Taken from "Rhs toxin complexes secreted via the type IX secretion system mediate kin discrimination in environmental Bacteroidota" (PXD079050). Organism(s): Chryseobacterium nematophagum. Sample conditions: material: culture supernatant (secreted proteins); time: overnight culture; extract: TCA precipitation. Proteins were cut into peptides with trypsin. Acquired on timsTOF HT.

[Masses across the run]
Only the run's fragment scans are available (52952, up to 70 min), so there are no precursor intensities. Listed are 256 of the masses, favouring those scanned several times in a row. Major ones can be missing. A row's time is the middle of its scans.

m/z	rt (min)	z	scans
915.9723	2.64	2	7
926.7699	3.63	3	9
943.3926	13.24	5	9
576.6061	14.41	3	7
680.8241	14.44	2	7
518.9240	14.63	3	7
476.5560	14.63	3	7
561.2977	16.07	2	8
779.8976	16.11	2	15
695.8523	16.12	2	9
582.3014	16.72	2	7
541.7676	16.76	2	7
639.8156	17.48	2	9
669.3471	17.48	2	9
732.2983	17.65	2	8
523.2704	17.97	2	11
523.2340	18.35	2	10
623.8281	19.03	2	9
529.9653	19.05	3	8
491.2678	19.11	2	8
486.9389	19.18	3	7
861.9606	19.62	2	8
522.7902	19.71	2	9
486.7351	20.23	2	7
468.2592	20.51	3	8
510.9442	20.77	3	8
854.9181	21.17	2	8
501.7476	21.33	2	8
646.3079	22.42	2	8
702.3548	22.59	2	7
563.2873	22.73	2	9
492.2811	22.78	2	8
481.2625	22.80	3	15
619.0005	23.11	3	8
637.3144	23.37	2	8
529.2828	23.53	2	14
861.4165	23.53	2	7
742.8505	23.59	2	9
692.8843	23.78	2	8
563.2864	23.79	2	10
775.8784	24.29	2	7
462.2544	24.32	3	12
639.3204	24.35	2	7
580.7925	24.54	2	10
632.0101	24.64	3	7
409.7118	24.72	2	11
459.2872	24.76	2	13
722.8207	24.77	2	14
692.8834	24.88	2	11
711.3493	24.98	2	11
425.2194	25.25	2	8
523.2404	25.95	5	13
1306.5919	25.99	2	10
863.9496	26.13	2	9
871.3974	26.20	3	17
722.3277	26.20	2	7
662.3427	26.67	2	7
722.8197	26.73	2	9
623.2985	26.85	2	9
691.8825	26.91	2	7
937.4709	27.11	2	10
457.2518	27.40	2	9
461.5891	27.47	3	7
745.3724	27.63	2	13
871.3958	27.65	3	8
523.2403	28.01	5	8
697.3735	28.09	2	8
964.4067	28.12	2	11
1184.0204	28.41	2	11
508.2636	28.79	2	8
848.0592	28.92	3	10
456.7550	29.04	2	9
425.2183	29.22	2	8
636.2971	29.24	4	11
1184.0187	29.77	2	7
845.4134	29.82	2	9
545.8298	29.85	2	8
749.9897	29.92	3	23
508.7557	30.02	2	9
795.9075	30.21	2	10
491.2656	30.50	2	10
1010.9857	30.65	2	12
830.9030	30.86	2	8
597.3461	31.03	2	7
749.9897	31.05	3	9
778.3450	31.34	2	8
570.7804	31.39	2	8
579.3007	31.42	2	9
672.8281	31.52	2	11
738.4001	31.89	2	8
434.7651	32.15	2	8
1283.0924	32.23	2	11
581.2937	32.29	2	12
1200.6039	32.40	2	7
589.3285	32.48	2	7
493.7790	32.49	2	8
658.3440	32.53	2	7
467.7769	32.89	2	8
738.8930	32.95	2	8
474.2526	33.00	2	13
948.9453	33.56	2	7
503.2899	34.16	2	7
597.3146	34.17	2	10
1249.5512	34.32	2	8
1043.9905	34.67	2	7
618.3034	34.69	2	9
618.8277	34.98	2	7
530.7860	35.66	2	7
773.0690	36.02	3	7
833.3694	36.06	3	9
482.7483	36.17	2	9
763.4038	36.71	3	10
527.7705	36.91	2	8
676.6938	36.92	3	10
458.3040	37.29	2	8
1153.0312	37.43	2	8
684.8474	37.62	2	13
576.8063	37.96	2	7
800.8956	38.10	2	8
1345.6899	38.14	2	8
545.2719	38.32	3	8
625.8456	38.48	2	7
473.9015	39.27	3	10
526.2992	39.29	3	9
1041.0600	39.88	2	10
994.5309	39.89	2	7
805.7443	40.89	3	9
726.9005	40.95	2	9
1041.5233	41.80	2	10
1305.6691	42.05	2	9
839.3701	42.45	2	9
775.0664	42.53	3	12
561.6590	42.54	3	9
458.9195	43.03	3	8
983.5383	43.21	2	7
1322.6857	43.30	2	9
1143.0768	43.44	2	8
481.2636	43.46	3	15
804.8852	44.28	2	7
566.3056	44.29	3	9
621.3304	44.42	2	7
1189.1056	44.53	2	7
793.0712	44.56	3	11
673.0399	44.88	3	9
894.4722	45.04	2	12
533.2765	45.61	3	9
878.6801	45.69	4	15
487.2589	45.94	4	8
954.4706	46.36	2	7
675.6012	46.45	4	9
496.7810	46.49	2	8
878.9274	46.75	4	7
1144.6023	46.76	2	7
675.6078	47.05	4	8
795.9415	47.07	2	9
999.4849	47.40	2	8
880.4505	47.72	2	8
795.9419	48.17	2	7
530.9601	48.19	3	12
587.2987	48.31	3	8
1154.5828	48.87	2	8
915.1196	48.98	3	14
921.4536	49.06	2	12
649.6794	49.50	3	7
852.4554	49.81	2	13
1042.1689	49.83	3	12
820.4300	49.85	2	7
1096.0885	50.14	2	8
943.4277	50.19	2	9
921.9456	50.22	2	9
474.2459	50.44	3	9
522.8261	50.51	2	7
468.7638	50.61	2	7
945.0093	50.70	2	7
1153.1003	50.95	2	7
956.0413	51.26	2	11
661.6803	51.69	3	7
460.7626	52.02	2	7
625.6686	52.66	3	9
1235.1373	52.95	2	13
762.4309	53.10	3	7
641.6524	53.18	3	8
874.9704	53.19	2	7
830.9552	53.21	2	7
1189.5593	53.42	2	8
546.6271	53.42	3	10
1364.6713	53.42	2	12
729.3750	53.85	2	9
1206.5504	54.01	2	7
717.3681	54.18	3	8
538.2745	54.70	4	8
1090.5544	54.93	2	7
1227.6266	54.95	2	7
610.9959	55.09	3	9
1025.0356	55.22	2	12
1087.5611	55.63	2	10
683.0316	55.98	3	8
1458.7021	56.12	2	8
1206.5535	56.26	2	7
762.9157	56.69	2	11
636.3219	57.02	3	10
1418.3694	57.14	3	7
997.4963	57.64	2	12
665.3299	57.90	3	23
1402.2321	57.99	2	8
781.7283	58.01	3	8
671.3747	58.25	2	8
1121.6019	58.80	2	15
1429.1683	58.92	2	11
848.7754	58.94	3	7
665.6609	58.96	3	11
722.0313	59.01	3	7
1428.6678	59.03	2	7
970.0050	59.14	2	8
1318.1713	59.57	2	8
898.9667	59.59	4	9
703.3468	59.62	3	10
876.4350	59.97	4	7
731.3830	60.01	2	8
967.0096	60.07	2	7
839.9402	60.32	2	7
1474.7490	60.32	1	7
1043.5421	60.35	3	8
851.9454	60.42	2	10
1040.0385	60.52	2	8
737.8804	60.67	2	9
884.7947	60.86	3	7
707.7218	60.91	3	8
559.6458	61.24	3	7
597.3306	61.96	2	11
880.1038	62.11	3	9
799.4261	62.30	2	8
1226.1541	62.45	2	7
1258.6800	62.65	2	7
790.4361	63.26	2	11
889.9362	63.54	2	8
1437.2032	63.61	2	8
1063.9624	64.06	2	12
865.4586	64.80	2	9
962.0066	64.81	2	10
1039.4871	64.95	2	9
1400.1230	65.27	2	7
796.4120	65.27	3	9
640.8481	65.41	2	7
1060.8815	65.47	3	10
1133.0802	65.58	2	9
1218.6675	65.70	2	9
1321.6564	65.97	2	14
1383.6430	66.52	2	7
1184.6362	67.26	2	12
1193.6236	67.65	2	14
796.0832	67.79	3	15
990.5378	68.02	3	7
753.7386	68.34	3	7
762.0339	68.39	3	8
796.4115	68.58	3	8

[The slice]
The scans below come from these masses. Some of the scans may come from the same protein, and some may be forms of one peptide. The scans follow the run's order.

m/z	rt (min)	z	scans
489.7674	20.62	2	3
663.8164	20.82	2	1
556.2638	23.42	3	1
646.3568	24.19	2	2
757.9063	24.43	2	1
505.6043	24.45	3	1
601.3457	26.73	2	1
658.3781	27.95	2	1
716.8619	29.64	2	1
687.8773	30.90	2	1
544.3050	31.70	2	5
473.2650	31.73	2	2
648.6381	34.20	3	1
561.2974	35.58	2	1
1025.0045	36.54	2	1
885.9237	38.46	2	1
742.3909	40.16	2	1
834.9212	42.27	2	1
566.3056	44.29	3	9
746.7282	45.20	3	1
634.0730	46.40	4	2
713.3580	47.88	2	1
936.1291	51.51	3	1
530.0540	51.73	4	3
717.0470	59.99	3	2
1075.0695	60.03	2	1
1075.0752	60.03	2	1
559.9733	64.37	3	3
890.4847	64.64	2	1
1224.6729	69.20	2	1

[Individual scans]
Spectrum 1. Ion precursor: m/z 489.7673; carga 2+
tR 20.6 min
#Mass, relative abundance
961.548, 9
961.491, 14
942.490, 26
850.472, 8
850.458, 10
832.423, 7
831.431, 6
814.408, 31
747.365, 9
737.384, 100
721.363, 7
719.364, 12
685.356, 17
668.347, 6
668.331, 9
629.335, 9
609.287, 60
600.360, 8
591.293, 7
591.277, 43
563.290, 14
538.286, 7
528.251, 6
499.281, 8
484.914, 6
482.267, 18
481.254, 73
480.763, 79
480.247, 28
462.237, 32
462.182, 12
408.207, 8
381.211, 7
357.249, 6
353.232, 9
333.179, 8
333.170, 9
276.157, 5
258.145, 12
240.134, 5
Proposed sequence: QLKEFGEK - firm, 99%
Protein: Chaperone protein DnaK (dnaK, A0A3M7LBM4)
Interpreted peaks:
mz,ion
737.384,y(6)
480.763,prec-H2O++
481.254,prec-NH3++
609.287,y(5)
591.277,y(5)-H2O
462.237,y(4)-H2O
814.408,b(7)-H2O
480.247,y(4)
482.267,b(4)-NH3
719.364,y(6)-H2O
258.145,y(2)-H2O
629.335,b(5)-NH3
850.472,y(7)
408.207,b(7)-NH3++
333.179,y(3)
832.423,b(7)
276.157,y(2)

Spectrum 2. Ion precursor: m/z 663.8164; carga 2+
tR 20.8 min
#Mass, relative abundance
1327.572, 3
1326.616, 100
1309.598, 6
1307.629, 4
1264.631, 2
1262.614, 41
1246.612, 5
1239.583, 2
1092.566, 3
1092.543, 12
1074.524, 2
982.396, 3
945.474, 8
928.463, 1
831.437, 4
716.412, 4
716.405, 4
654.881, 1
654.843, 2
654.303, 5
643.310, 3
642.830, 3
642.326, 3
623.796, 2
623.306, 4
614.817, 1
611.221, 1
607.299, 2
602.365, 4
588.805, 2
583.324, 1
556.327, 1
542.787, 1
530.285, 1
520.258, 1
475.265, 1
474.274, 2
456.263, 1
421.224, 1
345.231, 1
Proposed sequence: SM(ox)FNDNKEIGR - firm, 99%
Protein: Chaperone protein DnaK (dnaK, A0A3M7LBM4)
Interpreted peaks:
mz,ion
1326.616,prec
1092.543,y(9)
945.474,y(8)
602.365,y(5)
831.437,y(7)
716.405,y(6)
982.396,b(8)
1239.583,y(10)
1074.524,y(9)-H2O
474.274,y(4)
928.463,y(8)-NH3
456.263,y(4)-H2O
611.221,b(5)

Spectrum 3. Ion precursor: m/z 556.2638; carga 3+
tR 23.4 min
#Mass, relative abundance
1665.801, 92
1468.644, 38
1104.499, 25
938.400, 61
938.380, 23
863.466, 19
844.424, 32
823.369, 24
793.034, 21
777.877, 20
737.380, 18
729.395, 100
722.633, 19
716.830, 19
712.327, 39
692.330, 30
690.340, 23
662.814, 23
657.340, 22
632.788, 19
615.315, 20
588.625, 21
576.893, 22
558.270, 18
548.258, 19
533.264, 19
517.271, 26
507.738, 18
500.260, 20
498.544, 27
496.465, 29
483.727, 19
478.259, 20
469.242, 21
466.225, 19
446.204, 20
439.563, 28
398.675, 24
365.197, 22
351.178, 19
Proposed sequence: DKTFAEMDPQDKNK - good, 90%
Protein: dITP/XTP pyrophosphatase (rdgB, A0A3M7L966)
Interpreted peaks:
mz,ion
729.395,y(6)
938.400,b(8)
712.327,y(12)++
844.424,y(7)
692.330,b(6)
1104.499,y(9)
823.369,b(7)
365.197,y(6)++
469.242,int. PQDK
615.315,y(5)-NH3

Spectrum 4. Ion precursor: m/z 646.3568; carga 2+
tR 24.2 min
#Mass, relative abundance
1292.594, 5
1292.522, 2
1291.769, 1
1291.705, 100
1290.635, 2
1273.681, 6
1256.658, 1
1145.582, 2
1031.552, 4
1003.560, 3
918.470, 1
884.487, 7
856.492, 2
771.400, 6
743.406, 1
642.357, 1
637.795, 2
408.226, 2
Proposed sequence: RKEEVEIFNK - firm, 99%
Protein: Chaperone protein DnaK (dnaK, A0A3M7LBM4)
Interpreted peaks:
mz,ion
1291.705,prec
884.487,b(7)
771.400,b(6)
1031.552,b(8)
1003.560,a(8)
1145.582,b(9)
408.226,y(3)
856.492,a(7)
642.357,b(5)
743.406,a(6)

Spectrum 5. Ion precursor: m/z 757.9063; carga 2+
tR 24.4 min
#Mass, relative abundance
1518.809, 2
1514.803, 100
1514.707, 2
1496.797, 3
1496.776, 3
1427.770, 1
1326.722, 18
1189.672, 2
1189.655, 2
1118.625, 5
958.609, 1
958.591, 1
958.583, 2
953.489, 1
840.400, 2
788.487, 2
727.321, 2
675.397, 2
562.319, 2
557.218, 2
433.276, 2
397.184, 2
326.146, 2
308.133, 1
Proposed sequence: STHAC(cam)GILLETGKK - firm, 99%
Protein: GNAT family N-acetyltransferase (D1632_07210, A0A3M7LD25)
Interpreted peaks:
mz,ion
1514.803,prec
1326.722,y(12)
1118.625,y(10)
727.321,b(7)
562.319,y(5)
788.487,y(7)
675.397,y(6)
326.146,b(3)
840.400,b(8)
1189.655,y(11)
557.218,b(5)
397.184,b(4)
433.276,y(4)
1427.770,y(13)
308.133,b(3)-H2O
953.489,b(9)
958.591,y(9)

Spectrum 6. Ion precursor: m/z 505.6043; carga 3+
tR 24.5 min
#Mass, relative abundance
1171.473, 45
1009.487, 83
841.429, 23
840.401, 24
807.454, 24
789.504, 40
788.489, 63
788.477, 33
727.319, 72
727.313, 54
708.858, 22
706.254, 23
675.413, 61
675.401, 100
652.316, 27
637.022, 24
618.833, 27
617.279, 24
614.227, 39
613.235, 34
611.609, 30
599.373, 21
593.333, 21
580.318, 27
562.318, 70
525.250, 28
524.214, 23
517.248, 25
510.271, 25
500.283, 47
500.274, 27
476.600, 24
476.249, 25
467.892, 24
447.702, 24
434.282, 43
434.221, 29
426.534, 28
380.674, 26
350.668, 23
The same neutral mass as scan 5, in a different charge state and at about the same time. Recurring here: that scan's b(7), b(8), y(5), y(6) and y(7).
Proposed sequence: STHAC(cam)GILLETGKK - good, 90%
Protein: GNAT family N-acetyltransferase (D1632_07210, A0A3M7LD25)
Interpreted peaks:
mz,ion
675.401,y(6)
727.319,b(7)
562.318,y(5)
788.489,y(7)
614.227,b(6)
840.401,b(8)

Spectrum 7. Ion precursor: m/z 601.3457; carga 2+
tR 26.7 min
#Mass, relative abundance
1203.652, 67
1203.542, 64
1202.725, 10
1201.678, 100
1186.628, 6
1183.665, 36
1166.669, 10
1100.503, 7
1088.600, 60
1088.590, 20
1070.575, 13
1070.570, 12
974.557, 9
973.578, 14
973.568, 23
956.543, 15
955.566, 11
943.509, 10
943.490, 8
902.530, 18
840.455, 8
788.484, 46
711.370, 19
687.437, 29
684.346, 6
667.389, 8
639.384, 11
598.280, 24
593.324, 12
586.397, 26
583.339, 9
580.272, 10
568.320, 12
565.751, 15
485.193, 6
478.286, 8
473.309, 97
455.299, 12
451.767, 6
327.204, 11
Proposed sequence: IDANTTIPTKK - firm, 99%
Protein: Chaperone protein DnaK (dnaK, A0A3M7LBM4)
Interpreted peaks:
mz,ion
1201.678,prec
473.309,y(4)
788.484,y(7)
687.437,y(6)
586.397,y(5)
598.280,b(6)-H2O
973.568,y(9)
1088.590,y(10)
711.370,b(7)-H2O
902.530,y(8)
956.543,y(9)-NH3
1070.575,y(10)-H2O
455.299,y(4)-H2O
955.566,y(9)-H2O
327.204,int. PTK
478.286,y(9)-H2O++
451.767,y(8)++

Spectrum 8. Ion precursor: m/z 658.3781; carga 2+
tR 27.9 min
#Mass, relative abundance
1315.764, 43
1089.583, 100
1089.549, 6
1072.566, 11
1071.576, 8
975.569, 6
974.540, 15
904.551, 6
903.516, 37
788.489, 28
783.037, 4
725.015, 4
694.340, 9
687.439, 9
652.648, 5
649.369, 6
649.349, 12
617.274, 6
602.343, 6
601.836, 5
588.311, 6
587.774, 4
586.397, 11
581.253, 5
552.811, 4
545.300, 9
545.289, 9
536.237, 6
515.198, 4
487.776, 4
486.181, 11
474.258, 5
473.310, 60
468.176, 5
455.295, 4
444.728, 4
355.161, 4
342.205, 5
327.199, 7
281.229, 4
Against scan 7, the neutral mass is about 114.06 Da heavier. Recurring here: that scan's y(4), y(5), y(6) and y(7).
Proposed sequence: LIDAN(deam)TTIPTKK - firm, 99%
Protein: Chaperone protein DnaK (dnaK, A0A3M7LBM4)
Interpreted peaks:
mz,ion
1089.583,y(10)
473.310,y(4)
903.516,y(8)
788.489,y(7)
974.540,y(9)
1072.566,y(10)-NH3
586.397,y(5)
545.289,y(10)++
687.439,y(6)
1071.576,y(10)-H2O
649.369,prec-H2O++
602.343,y(11)++ isotope
342.205,b(3)
601.836,y(11)++
487.776,y(9)++
455.295,y(4)-H2O

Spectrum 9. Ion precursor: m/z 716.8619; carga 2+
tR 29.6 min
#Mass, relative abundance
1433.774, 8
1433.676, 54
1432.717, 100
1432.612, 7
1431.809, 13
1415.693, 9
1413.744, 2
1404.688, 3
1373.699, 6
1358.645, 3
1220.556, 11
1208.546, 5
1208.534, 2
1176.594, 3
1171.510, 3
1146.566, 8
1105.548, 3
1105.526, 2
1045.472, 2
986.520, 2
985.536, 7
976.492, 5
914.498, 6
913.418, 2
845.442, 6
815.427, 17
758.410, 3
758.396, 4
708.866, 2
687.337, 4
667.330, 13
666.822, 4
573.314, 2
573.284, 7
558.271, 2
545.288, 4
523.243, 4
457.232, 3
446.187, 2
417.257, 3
Proposed sequence: VLDEMEGIENRK - good, 90%
Protein: dITP/XTP pyrophosphatase (rdgB, A0A3M7L966)
Interpreted peaks:
mz,ion
1432.717,prec
667.330,y(11)++
1220.556,y(10)
845.442,y(7)
976.492,y(8)
417.257,y(3)
457.232,b(4)
1105.526,y(9)

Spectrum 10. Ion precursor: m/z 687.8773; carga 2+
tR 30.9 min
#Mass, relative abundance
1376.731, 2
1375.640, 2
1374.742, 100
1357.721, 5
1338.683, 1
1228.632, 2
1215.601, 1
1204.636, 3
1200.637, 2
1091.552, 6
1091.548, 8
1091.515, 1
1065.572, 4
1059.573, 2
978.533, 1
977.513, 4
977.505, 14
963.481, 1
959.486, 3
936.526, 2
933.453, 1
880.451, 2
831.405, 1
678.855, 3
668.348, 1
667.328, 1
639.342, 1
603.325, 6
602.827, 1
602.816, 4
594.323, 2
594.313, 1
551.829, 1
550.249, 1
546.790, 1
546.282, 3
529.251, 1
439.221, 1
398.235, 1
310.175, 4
Proposed sequence: GILNPGRVEEYK - firm, 99%
Protein: ATP-binding protein (D1632_03240, A0A3M7LHC3)
Interpreted peaks:
mz,ion
1374.742,prec
977.505,y(8)
1091.548,y(9)
1065.572,b(10)
602.816,y(10)++
310.175,y(2)
546.282,y(9)++
1204.636,y(10)
678.855,prec-H2O++
959.486,y(8)-H2O
1228.632,b(11)
880.451,y(7)
936.526,b(9)
1200.637,a(11)
594.313,y(10)-NH3++
439.221,y(3)
667.328,y(5)
550.249,y(4)-H2O
398.235,b(4)

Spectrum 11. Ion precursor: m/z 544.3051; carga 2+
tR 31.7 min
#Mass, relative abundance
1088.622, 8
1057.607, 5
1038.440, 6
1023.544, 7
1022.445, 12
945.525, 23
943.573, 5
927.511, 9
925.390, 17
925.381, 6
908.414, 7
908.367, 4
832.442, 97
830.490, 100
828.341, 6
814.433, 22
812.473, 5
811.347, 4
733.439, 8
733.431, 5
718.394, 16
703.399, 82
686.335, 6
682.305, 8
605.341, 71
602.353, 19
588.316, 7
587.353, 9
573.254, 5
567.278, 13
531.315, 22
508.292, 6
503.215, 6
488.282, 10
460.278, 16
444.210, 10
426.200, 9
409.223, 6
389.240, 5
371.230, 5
Proposed sequence: AAIETAAAELK - firm, 99%
Protein: Chaperone protein DnaK (dnaK, A0A3M7LBM4)
Interpreted peaks:
mz,ion
832.442,y(8)
703.399,y(7)
945.525,y(9)
814.433,y(8)-H2O
531.315,y(5)
602.353,y(6)
460.278,y(4)
927.511,y(9)-H2O
371.230,y(3)-H2O
389.240,y(3)

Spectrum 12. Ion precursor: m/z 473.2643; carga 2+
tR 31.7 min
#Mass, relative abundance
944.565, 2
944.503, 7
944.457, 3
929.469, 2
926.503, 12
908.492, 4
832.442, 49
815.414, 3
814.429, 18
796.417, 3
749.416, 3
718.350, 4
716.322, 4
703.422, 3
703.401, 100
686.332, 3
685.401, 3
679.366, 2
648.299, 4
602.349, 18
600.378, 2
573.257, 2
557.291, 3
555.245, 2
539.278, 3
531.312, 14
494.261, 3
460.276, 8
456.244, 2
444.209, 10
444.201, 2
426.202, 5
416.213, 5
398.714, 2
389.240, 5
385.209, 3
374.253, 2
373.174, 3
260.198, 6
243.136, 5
Against scan 11, this peptide measures about 142.08 Da lighter. The peaks in common include that scan's y(3), y(4), y(5), y(6), y(7) and y(8).
Proposed sequence: IETAAAELK - firm, 99%
Protein: Chaperone protein DnaK (dnaK, A0A3M7LBM4)
Interpreted peaks:
mz,ion
703.401,y(7)
832.442,y(8)
814.429,y(8)-H2O
602.349,y(6)
531.312,y(5)
460.276,y(4)
260.198,y(2)
243.136,b(2)
389.240,y(3)
686.332,b(7)
815.414,y(8)-NH3
557.291,b(6)
539.278,b(6)-H2O
385.209,int. AAEL
373.174,int. ETAA

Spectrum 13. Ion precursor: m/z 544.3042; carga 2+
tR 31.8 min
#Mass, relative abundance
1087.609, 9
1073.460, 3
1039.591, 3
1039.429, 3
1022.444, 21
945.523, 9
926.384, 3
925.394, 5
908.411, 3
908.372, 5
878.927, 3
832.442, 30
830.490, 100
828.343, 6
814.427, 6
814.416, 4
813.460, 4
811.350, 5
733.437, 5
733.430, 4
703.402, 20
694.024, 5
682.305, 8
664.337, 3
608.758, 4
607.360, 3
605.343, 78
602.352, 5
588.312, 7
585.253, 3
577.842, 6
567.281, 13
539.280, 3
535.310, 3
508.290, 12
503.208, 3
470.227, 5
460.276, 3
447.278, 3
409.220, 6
The same precursor as scan 11 and at about the same time. The peaks in common include that scan's y(4), y(6), y(7), y(8) and y(9).
Proposed sequence: AAIETAAAELK - firm, 99%
Protein: Chaperone protein DnaK (dnaK, A0A3M7LBM4)
Interpreted peaks:
mz,ion
832.442,y(8)
703.402,y(7)
945.523,y(9)
814.427,y(8)-H2O
602.352,y(6)
460.276,y(4)
539.280,b(6)-H2O

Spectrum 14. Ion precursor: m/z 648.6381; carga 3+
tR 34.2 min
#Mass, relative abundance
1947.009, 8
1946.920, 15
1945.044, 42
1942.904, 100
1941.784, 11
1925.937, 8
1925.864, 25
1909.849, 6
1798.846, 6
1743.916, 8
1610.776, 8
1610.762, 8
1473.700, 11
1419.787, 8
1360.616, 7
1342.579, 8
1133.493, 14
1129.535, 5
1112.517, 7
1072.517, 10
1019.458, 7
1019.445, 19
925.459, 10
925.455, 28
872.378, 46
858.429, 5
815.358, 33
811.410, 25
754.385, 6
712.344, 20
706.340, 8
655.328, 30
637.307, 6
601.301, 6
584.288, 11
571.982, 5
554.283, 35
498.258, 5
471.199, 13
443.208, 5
Proposed sequence: GFEHLQVNFGC(cam)TGGQHR - firm, 99%
Protein: ATP-binding protein (D1632_03240, A0A3M7LHC3)
Interpreted peaks:
mz,ion
872.378,y(8)
554.283,y(5)
815.358,y(7)
655.328,y(6)
925.455,b(8)
811.410,b(7)
712.344,b(6)
1019.445,y(9)
1133.493,y(10)
471.199,b(4)
1473.700,y(13)
584.288,b(5)
1072.517,b(9)
1610.762,y(14)
1112.517,b(10)-NH3
1360.616,y(12)
1129.535,b(10)

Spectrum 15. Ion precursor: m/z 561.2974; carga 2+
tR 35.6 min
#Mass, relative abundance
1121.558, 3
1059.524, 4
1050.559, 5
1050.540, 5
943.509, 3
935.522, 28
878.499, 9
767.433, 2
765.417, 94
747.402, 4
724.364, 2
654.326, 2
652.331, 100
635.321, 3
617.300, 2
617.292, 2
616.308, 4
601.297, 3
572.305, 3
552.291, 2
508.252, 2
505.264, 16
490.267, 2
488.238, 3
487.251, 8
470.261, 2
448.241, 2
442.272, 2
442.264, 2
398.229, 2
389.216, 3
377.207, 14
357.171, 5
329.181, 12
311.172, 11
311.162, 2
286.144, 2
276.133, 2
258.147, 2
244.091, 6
Proposed sequence: ADGLIFQTEK - firm, 99%
Protein: Chaperone protein DnaK (dnaK, A0A3M7LBM4)
Interpreted peaks:
mz,ion
652.331,y(5)
765.417,y(6)
935.522,y(8)
505.264,y(4)
377.207,y(3)
329.181,a(4)
878.499,y(7)
487.251,y(4)-H2O
244.091,b(3)
1050.540,y(9)
357.171,b(4)
747.402,y(6)-H2O
488.238,y(4)-NH3
389.216,int. IFQ
258.147,y(2)-H2O
552.291,prec-H2O++
470.261,b(5)
490.267,int. IFQT
442.264,a(5)
276.133,int. FQ

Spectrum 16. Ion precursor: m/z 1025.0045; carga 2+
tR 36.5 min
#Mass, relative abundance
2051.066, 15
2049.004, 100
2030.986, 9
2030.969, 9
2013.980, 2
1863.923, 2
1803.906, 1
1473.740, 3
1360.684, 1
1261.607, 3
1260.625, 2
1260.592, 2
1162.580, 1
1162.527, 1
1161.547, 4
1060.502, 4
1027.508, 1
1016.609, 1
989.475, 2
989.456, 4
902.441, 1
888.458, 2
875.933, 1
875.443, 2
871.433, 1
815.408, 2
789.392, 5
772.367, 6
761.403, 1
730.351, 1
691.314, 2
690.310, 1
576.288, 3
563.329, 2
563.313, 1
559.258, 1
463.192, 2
Proposed sequence: NANYLNVVTASSHDSSTLR - firm, 99%
Protein: 4-alpha-glucanotransferase (D1632_04330, A0A3M7LED3)
Interpreted peaks:
mz,ion
2049.004,prec
772.367,b(7)-NH3
789.392,b(7)
1161.547,y(11)
989.456,y(9)
1060.502,y(10)
576.288,b(5)
1473.740,y(14)
888.458,b(8)
1863.923,y(17)
463.192,b(4)
815.408,y(7)
1260.625,y(12)
875.443,y(16)++
902.441,y(8)
690.310,b(6)
563.313,y(5)
559.258,b(5)-NH3
871.433,b(8)-NH3

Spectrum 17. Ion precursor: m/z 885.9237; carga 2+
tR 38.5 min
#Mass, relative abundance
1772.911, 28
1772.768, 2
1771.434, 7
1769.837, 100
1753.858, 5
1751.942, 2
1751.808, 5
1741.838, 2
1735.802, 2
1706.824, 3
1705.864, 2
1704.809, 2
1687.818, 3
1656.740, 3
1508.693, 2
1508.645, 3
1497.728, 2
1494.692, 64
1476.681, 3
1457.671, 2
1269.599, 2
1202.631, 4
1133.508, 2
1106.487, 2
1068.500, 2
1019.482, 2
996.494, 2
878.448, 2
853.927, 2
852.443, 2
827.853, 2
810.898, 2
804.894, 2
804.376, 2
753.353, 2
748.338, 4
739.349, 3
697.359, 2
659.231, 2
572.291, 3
Proposed sequence: YIPEEASHFFTSQSK - good, 90%
Protein: 4-alpha-glucanotransferase (D1632_04330, A0A3M7LED3)
Interpreted peaks:
mz,ion
1494.692,y(13)
1476.681,y(13)-H2O
1068.500,y(9)
697.359,y(6)
804.376,y(14)++

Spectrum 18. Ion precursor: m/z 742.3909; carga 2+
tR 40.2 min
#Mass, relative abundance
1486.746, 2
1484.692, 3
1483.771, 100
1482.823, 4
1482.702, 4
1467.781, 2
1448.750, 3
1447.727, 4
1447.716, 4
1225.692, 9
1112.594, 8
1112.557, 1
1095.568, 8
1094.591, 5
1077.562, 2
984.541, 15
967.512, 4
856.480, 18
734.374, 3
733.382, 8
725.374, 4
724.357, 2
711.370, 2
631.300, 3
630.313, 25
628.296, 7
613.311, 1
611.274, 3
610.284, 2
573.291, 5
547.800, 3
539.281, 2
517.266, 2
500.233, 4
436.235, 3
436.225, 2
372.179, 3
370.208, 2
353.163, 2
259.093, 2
Proposed sequence: EEIQQILGHNFR - firm, 99%
Protein: dITP/XTP pyrophosphatase (rdgB, A0A3M7L966)
Interpreted peaks:
mz,ion
1483.771,prec
630.313,y(5)
856.480,y(7)
984.541,y(8)
1225.692,y(10)
1095.568,y(9)-NH3
1112.594,y(9)
733.382,prec-H2O++
628.296,b(5)
573.291,y(4)
500.233,b(4)
967.512,y(8)-NH3
372.179,b(3)
611.274,b(5)-NH3
610.284,b(5)-H2O
259.093,b(2)
370.208,int. IQQ
724.357,b(6)-NH3

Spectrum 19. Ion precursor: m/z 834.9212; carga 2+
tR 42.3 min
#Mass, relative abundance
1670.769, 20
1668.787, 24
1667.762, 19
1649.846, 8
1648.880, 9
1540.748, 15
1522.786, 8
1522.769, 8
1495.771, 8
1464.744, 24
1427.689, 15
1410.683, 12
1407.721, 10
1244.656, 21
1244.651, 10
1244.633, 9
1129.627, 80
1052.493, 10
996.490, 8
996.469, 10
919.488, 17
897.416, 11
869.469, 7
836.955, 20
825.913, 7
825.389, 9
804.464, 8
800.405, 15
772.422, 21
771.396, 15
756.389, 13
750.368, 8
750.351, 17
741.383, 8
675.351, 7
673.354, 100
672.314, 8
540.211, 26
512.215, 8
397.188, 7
Proposed sequence: GFGYDPIFVPEGKDK - firm, 99%
Protein: dITP/XTP pyrophosphatase (rdgB, A0A3M7L966)
Interpreted peaks:
mz,ion
673.354,y(6)
1129.627,y(10)
540.211,b(5)
1464.744,y(13)
772.422,y(7)
919.488,y(8)
750.351,b(7)
897.416,b(8)
1244.651,y(11)
512.215,a(5)
996.490,b(9)
825.913,prec-H2O++

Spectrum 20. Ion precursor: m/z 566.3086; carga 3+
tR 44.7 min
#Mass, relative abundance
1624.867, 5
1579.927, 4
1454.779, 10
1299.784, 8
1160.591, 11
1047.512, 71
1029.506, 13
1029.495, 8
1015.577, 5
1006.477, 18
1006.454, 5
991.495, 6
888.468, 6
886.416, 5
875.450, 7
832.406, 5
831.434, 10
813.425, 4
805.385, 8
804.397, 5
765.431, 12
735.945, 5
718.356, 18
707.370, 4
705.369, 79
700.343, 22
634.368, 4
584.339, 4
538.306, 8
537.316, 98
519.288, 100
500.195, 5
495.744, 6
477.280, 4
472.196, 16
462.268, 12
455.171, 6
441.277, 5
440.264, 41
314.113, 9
Proposed sequence: EIGRFDLTDIPPAPR - firm, 99%
Protein: Chaperone protein DnaK (dnaK, A0A3M7LBM4)
Interpreted peaks:
mz,ion
537.316,y(5)
1047.512,b(9)
440.264,y(4)
700.343,b(6)-H2O
718.356,b(6)
765.431,y(7)
1160.591,b(10)
831.434,b(7)
1454.779,y(13)
1029.495,b(9)-H2O
813.425,b(7)-H2O

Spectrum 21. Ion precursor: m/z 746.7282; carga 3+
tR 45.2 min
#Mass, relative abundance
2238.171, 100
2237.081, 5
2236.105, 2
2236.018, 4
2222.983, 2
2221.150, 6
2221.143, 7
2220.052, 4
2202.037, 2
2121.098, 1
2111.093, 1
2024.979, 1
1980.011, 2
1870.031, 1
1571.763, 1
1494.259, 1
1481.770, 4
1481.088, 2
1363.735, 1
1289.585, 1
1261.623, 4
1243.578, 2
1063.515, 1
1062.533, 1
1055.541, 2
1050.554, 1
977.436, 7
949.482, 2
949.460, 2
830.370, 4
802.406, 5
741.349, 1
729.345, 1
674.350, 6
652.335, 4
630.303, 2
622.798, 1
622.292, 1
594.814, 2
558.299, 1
Proposed sequence: KEEVEIFNKADGLIFQTEK - tentative, 60% / another sequence or form - tentative, 40%
Protein: Chaperone protein DnaK (dnaK, A0A3M7LBM4), if the peptide is right
Interpreted peaks:
mz,ion
2238.171,prec
652.335,y(5)
594.814,b(10)++
1055.541,y(18)++
1363.735,y(12)
1050.554,y(9)

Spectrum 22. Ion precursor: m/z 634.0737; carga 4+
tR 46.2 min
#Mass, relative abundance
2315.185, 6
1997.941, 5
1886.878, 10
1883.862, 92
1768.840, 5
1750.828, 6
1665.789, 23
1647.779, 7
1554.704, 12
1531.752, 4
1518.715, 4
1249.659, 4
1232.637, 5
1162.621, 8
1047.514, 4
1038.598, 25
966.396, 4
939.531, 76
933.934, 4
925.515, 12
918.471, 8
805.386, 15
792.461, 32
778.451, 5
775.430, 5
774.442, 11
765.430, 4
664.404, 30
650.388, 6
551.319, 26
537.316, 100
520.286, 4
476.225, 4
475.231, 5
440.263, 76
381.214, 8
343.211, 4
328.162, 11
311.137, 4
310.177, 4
Relative to scan 20, the neutral mass is about 836.36 Da heavier. The peaks in common include that scan's y(4), y(5) and y(7). Shifted by that mass: that scan's b(6) to 1554.704 (b(13) here), b(9) to 1883.862 (b(16) here).
Proposed sequence: SMFNDNKEIGRFDLTDIPPAPR - good, 90%
Protein: Chaperone protein DnaK (dnaK, A0A3M7LBM4)
Interpreted peaks:
mz,ion
537.316,y(5)
1883.862,b(16)
440.263,y(4)
1554.704,b(13)
2315.185,y(20)
1750.828,b(15)-H2O
1768.840,b(15)
775.430,y(14)-H2O++
520.286,y(5)-NH3
765.430,y(7)
343.211,y(3)
966.396,b(8)
1047.514,b(18)++
476.225,int. GRFD
Probably co-isolated: NNVFQIGLAYK (2+), giving y(2) 310.177, b(3) 328.162, y(3) 381.214, b(4) 475.231, y(5) 551.319, y(6) 664.404, y(7) 792.461, y(8) 939.531, y(9) 1038.598

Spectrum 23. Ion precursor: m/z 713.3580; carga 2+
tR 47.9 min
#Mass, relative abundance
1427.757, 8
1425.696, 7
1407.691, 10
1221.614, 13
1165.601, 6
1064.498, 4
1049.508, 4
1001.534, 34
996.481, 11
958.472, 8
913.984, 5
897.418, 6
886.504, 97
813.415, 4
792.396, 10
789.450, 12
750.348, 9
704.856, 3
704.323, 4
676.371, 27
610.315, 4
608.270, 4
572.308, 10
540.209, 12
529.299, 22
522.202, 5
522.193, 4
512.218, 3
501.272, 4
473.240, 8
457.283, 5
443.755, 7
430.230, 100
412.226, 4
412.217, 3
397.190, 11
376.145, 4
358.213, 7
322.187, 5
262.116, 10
Against scan 19, the neutral mass is about 243.13 Da lighter. Recurring here: that scan's b(5), b(7), b(8) and b(9). Shifted by that mass: that scan's y(6) to 430.230 (y(4) here), y(7) to 529.299 (y(5) here), y(8) to 676.371 (y(6) here), y(10) to 886.504 (y(8) here), y(11) to 1001.534 (y(9) here).
Proposed sequence: GFGYDPIFVPEGK - firm, 99%
Protein: dITP/XTP pyrophosphatase (rdgB, A0A3M7L966)
Interpreted peaks:
mz,ion
430.230,y(4)
886.504,y(8)
1001.534,y(9)
676.371,y(6)
529.299,y(5)
1221.614,y(11)
789.450,y(7)
540.209,b(5)
996.481,b(9)
262.116,b(3)
750.348,b(7)
473.240,int. DPIF
443.755,y(8)++
358.213,int. PIF
897.418,b(8)
522.202,b(5)-H2O
457.283,int. PIFV
501.272,y(9)++
412.217,y(4)-H2O
512.218,a(5)

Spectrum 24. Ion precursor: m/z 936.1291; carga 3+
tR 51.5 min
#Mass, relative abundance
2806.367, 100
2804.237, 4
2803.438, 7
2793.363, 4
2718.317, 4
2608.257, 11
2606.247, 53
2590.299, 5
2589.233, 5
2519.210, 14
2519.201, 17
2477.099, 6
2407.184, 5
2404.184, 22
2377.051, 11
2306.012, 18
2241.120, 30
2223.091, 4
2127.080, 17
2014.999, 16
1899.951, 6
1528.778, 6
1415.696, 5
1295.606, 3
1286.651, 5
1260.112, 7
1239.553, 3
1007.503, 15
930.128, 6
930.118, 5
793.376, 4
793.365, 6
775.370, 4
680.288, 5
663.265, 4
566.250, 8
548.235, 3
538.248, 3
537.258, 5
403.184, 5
Proposed sequence: SLSDYNINEEIIEDGHSFNANALIK - good, 90%
Protein: dITP/XTP pyrophosphatase (rdgB, A0A3M7L966)
Interpreted peaks:
mz,ion
2806.367,prec
2606.247,y(23)
2241.120,y(20)
2404.184,y(21)
2519.201,y(22)
2127.080,y(19)
1007.503,y(18)++
566.250,b(5)
1260.112,y(22)++
1899.951,y(17)
1528.778,y(14)
1415.696,y(13)
2589.233,y(23)-NH3
930.118,prec-H2O+++
1286.651,y(12)
680.288,b(6)
403.184,b(4)
775.370,b(7)-H2O
793.376,b(7)
663.265,b(6)-NH3
548.235,b(5)-H2O

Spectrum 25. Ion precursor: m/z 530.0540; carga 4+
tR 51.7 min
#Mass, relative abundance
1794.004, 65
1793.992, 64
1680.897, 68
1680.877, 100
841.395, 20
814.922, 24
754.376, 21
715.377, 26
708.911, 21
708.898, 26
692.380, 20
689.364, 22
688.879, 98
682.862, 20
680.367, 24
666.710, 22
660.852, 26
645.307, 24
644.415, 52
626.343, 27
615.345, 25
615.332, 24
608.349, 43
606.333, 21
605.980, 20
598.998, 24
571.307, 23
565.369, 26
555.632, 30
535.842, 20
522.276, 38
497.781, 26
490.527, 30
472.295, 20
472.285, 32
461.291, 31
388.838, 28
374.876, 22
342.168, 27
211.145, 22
Proposed sequence: IPIIQEEVEKFFGKKPSK - good, 90%
Protein: Chaperone protein DnaK (dnaK, A0A3M7LBM4)
Interpreted peaks:
mz,ion
1680.897,y(14)
1793.992,y(15)
644.415,y(6)
565.369,b(5)
211.145,b(2)

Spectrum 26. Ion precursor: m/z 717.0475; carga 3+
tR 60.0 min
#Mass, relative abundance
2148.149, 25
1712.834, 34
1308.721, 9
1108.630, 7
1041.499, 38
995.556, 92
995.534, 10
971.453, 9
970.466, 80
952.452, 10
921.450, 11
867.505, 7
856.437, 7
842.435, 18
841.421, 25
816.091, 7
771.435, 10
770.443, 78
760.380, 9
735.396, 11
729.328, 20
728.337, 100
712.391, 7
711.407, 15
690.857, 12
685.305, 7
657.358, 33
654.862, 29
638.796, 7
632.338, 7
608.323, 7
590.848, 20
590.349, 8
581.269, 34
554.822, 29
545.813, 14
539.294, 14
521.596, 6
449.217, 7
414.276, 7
Proposed sequence: KATLQDLPQLAELFDQYR - firm, 99%
Protein: GNAT family N-acetyltransferase (D1632_07210, A0A3M7LD25)
Interpreted peaks:
mz,ion
728.337,y(5)
995.556,b(9)
970.466,y(7)
770.443,b(7)
1041.499,y(8)
581.269,y(4)
657.358,b(6)
554.822,b(10)++
654.862,b(12)++
841.421,y(6)
711.407,b(13)++
545.813,b(10)-H2O++
952.452,y(7)-H2O
1308.721,b(12)
590.349,b(11)++
449.217,y(3)-NH3
414.276,b(4)
1108.630,b(10)
867.505,b(8)

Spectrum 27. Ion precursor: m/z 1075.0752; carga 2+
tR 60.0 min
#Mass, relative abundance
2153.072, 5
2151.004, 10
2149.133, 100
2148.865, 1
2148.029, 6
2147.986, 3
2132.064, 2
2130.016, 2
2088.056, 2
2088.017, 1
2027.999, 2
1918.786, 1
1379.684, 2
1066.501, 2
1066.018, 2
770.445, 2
Proposed sequence: KATLQDLPQLAELFDQYR - tentative, 60% / another sequence or form - tentative, 40%
Protein: GNAT family N-acetyltransferase (D1632_07210, A0A3M7LD25), if the peptide is right
Interpreted peaks:
mz,ion
2149.133,prec
770.445,b(7)
1379.684,y(11)

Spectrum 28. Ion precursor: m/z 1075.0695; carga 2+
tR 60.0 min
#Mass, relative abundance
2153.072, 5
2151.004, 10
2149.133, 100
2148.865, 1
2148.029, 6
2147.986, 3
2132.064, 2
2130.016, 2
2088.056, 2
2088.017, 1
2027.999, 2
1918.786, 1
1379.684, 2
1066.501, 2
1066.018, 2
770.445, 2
Proposed sequence: KATLQDLPQLAELFDQYR - tentative, 60% / another sequence or form - tentative, 40%
Protein: GNAT family N-acetyltransferase (D1632_07210, A0A3M7LD25), if the peptide is right
Interpreted peaks:
mz,ion
2149.133,prec
770.445,b(7)
1379.684,y(11)

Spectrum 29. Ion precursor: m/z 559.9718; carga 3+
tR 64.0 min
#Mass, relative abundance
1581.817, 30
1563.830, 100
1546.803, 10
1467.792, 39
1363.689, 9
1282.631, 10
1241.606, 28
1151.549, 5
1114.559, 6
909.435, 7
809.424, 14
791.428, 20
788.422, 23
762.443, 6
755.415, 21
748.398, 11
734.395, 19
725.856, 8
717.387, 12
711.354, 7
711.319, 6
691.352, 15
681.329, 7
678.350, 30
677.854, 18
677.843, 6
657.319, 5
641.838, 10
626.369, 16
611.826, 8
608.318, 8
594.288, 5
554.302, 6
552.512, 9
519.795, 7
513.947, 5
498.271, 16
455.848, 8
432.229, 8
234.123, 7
Proposed sequence: IPIIQ(deam)EEVEKFFGK - fair, 80% / another sequence or form - speculative, 20%
Protein: Chaperone protein DnaK (dnaK, A0A3M7LBM4), if the peptide is right
Interpreted peaks:
mz,ion
1467.792,y(12)
1241.606,y(10)
755.415,y(6)
734.395,y(12)++
498.271,y(4)
626.369,y(5)
1546.803,y(13)-H2O
711.354,int. PIIQ(deam)EE
677.843,y(11)++
554.302,prec-NH3+++

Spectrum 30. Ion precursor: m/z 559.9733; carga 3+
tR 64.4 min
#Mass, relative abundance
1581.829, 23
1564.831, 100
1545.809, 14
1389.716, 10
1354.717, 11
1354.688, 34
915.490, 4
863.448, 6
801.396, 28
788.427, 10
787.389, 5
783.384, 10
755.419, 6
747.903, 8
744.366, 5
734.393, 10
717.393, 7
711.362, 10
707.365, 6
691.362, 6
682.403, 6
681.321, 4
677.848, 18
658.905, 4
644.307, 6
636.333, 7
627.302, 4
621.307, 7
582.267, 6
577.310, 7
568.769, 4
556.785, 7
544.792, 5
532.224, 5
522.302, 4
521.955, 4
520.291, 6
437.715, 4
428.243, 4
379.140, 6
Proposed sequence: IPIIQ(deam)EEVEKFFGK - good, 85% / another sequence or form - speculative, 15%
Protein: Chaperone protein DnaK (dnaK, A0A3M7LBM4)
Interpreted peaks:
mz,ion
1564.831,y(13)
1354.688,y(11)
677.848,y(11)++
711.362,int. PIIQ(deam)EE
734.393,y(12)++
556.785,y(9)++
621.307,y(10)++

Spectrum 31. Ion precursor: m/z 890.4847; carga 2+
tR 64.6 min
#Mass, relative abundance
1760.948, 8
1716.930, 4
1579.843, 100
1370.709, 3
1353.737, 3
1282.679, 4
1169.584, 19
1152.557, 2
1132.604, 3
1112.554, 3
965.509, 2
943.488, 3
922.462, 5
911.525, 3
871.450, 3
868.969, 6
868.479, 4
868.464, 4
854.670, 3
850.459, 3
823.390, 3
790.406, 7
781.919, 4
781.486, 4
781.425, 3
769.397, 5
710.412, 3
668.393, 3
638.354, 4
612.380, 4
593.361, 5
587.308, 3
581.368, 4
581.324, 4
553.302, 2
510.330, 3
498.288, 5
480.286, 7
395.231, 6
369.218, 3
Proposed sequence: VTPLSLGIETMGSVFTK - firm, 99%
Protein: Chaperone protein DnaK (dnaK, A0A3M7LBM4)
Interpreted peaks:
mz,ion
1579.843,y(15)
1169.584,y(11)
480.286,b(5)-H2O
395.231,y(3)
593.361,b(6)-H2O
498.288,b(5)
769.397,y(7)
781.919,y(15)-NH3++
781.486,b(8)
581.324,y(5)
581.368,int. PLSLGI
638.354,y(6)
1282.679,y(12)
668.393,b(7)
781.425,y(15)-H2O++
1112.554,y(10)
1152.557,y(11)-NH3

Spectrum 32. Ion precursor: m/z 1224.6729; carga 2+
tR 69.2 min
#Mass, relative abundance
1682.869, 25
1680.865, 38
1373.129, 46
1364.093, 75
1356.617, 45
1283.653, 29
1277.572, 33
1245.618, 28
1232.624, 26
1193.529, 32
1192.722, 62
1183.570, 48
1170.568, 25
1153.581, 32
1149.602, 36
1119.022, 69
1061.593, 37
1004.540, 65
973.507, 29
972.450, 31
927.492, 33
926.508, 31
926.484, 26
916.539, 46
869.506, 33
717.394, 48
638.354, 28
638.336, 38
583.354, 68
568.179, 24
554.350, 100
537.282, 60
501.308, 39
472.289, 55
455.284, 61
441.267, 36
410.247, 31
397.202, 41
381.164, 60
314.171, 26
Proposed sequence: DVLLLDVTPLSLGIETMGSVFTK - tentative, 60% / another sequence or form - tentative, 40%
Protein: Chaperone protein DnaK (dnaK, A0A3M7LBM4), if the peptide is right
Interpreted peaks:
mz,ion
554.350,b(5)
1004.540,y(19)++
1680.865,y(16)
441.267,b(4)
869.506,b(8)
638.354,y(6)

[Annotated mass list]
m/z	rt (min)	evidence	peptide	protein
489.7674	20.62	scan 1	QLKEFGEK	dnaK
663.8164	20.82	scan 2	SM(ox)FNDNKEIGR	dnaK
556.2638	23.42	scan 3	DKTFAEMDPQDKNK	rdgB
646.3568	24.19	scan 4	RKEEVEIFNK	dnaK
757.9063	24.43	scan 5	STHAC(cam)GILLETGKK	GNAT family N-acetyltransferase (A0A3M7LD25)
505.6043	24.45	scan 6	STHAC(cam)GILLETGKK	GNAT family N-acetyltransferase (A0A3M7LD25)
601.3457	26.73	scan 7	IDANTTIPTKK	dnaK
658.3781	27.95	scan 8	LIDAN(deam)TTIPTKK	dnaK
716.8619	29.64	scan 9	VLDEMEGIENRK	rdgB
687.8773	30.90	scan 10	GILNPGRVEEYK	ATP-binding protein (A0A3M7LHC3)
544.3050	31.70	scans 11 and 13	AAIETAAAELK	dnaK
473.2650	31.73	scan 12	IETAAAELK	dnaK
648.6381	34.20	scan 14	GFEHLQVNFGC(cam)TGGQHR	ATP-binding protein (A0A3M7LHC3)
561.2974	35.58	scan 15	ADGLIFQTEK	dnaK
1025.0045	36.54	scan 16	NANYLNVVTASSHDSSTLR	4-alpha-glucanotransferase (A0A3M7LED3)
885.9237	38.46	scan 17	YIPEEASHFFTSQSK	4-alpha-glucanotransferase (A0A3M7LED3)
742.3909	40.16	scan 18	EEIQQILGHNFR	rdgB
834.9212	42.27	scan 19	GFGYDPIFVPEGKDK	rdgB
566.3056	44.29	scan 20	EIGRFDLTDIPPAPR	dnaK
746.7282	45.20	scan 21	KEEVEIFNKADGLIFQTEK (uncertain)	dnaK, if the peptide is right
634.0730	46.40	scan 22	SMFNDNKEIGRFDLTDIPPAPR	dnaK
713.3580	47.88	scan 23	GFGYDPIFVPEGK	rdgB
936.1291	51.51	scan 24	SLSDYNINEEIIEDGHSFNANALIK	rdgB
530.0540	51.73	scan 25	IPIIQEEVEKFFGKKPSK	dnaK
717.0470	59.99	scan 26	KATLQDLPQLAELFDQYR	GNAT family N-acetyltransferase (A0A3M7LD25)
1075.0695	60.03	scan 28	KATLQDLPQLAELFDQYR (uncertain)	GNAT family N-acetyltransferase (A0A3M7LD25), if the peptide is right
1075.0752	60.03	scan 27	KATLQDLPQLAELFDQYR (uncertain)	GNAT family N-acetyltransferase (A0A3M7LD25), if the peptide is right
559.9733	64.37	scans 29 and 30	IPIIQ(deam)EEVEKFFGK	dnaK
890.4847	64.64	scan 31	VTPLSLGIETMGSVFTK	dnaK
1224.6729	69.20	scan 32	DVLLLDVTPLSLGIETMGSVFTK (uncertain)	dnaK, if the peptide is right

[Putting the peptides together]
- Scans 1, 2, 4, 7, 8, 11, 12, 13, 15, 20, 22, 25, 30 and 31: 13 peptides of Chaperone protein DnaK (dnaK, A0A3M7LBM4). These scans cover residues 340-357, 388-416, 440-461, 523-550 and 557-567 of its 630 residues. Scans 21, 29 and 32 may belong here too.
- Scans 3, 9, 18, 19, 23 and 24: 6 peptides of dITP/XTP pyrophosphatase (rdgB, A0A3M7L966). These scans cover residues 16-27, 30-54, 102-113 and 148-174 of its 195 residues.
- Scans 5, 6 and 26: 2 peptides of GNAT family N-acetyltransferase (D1632_07210, A0A3M7LD25). These scans cover residues 6-23 and 108-121 of its 151 residues. Scans 27 and 28 may belong here too.
- Scans 10 and 14: 2 peptides of ATP-binding protein (D1632_03240, A0A3M7LHC3). These scans cover residues 33-44 and 85-101 of its 135 residues.
- Scans 16 and 17: 2 peptides of 4-alpha-glucanotransferase (D1632_04330, A0A3M7LED3). These scans cover residues 402-416 and 751-769 of its 882 residues.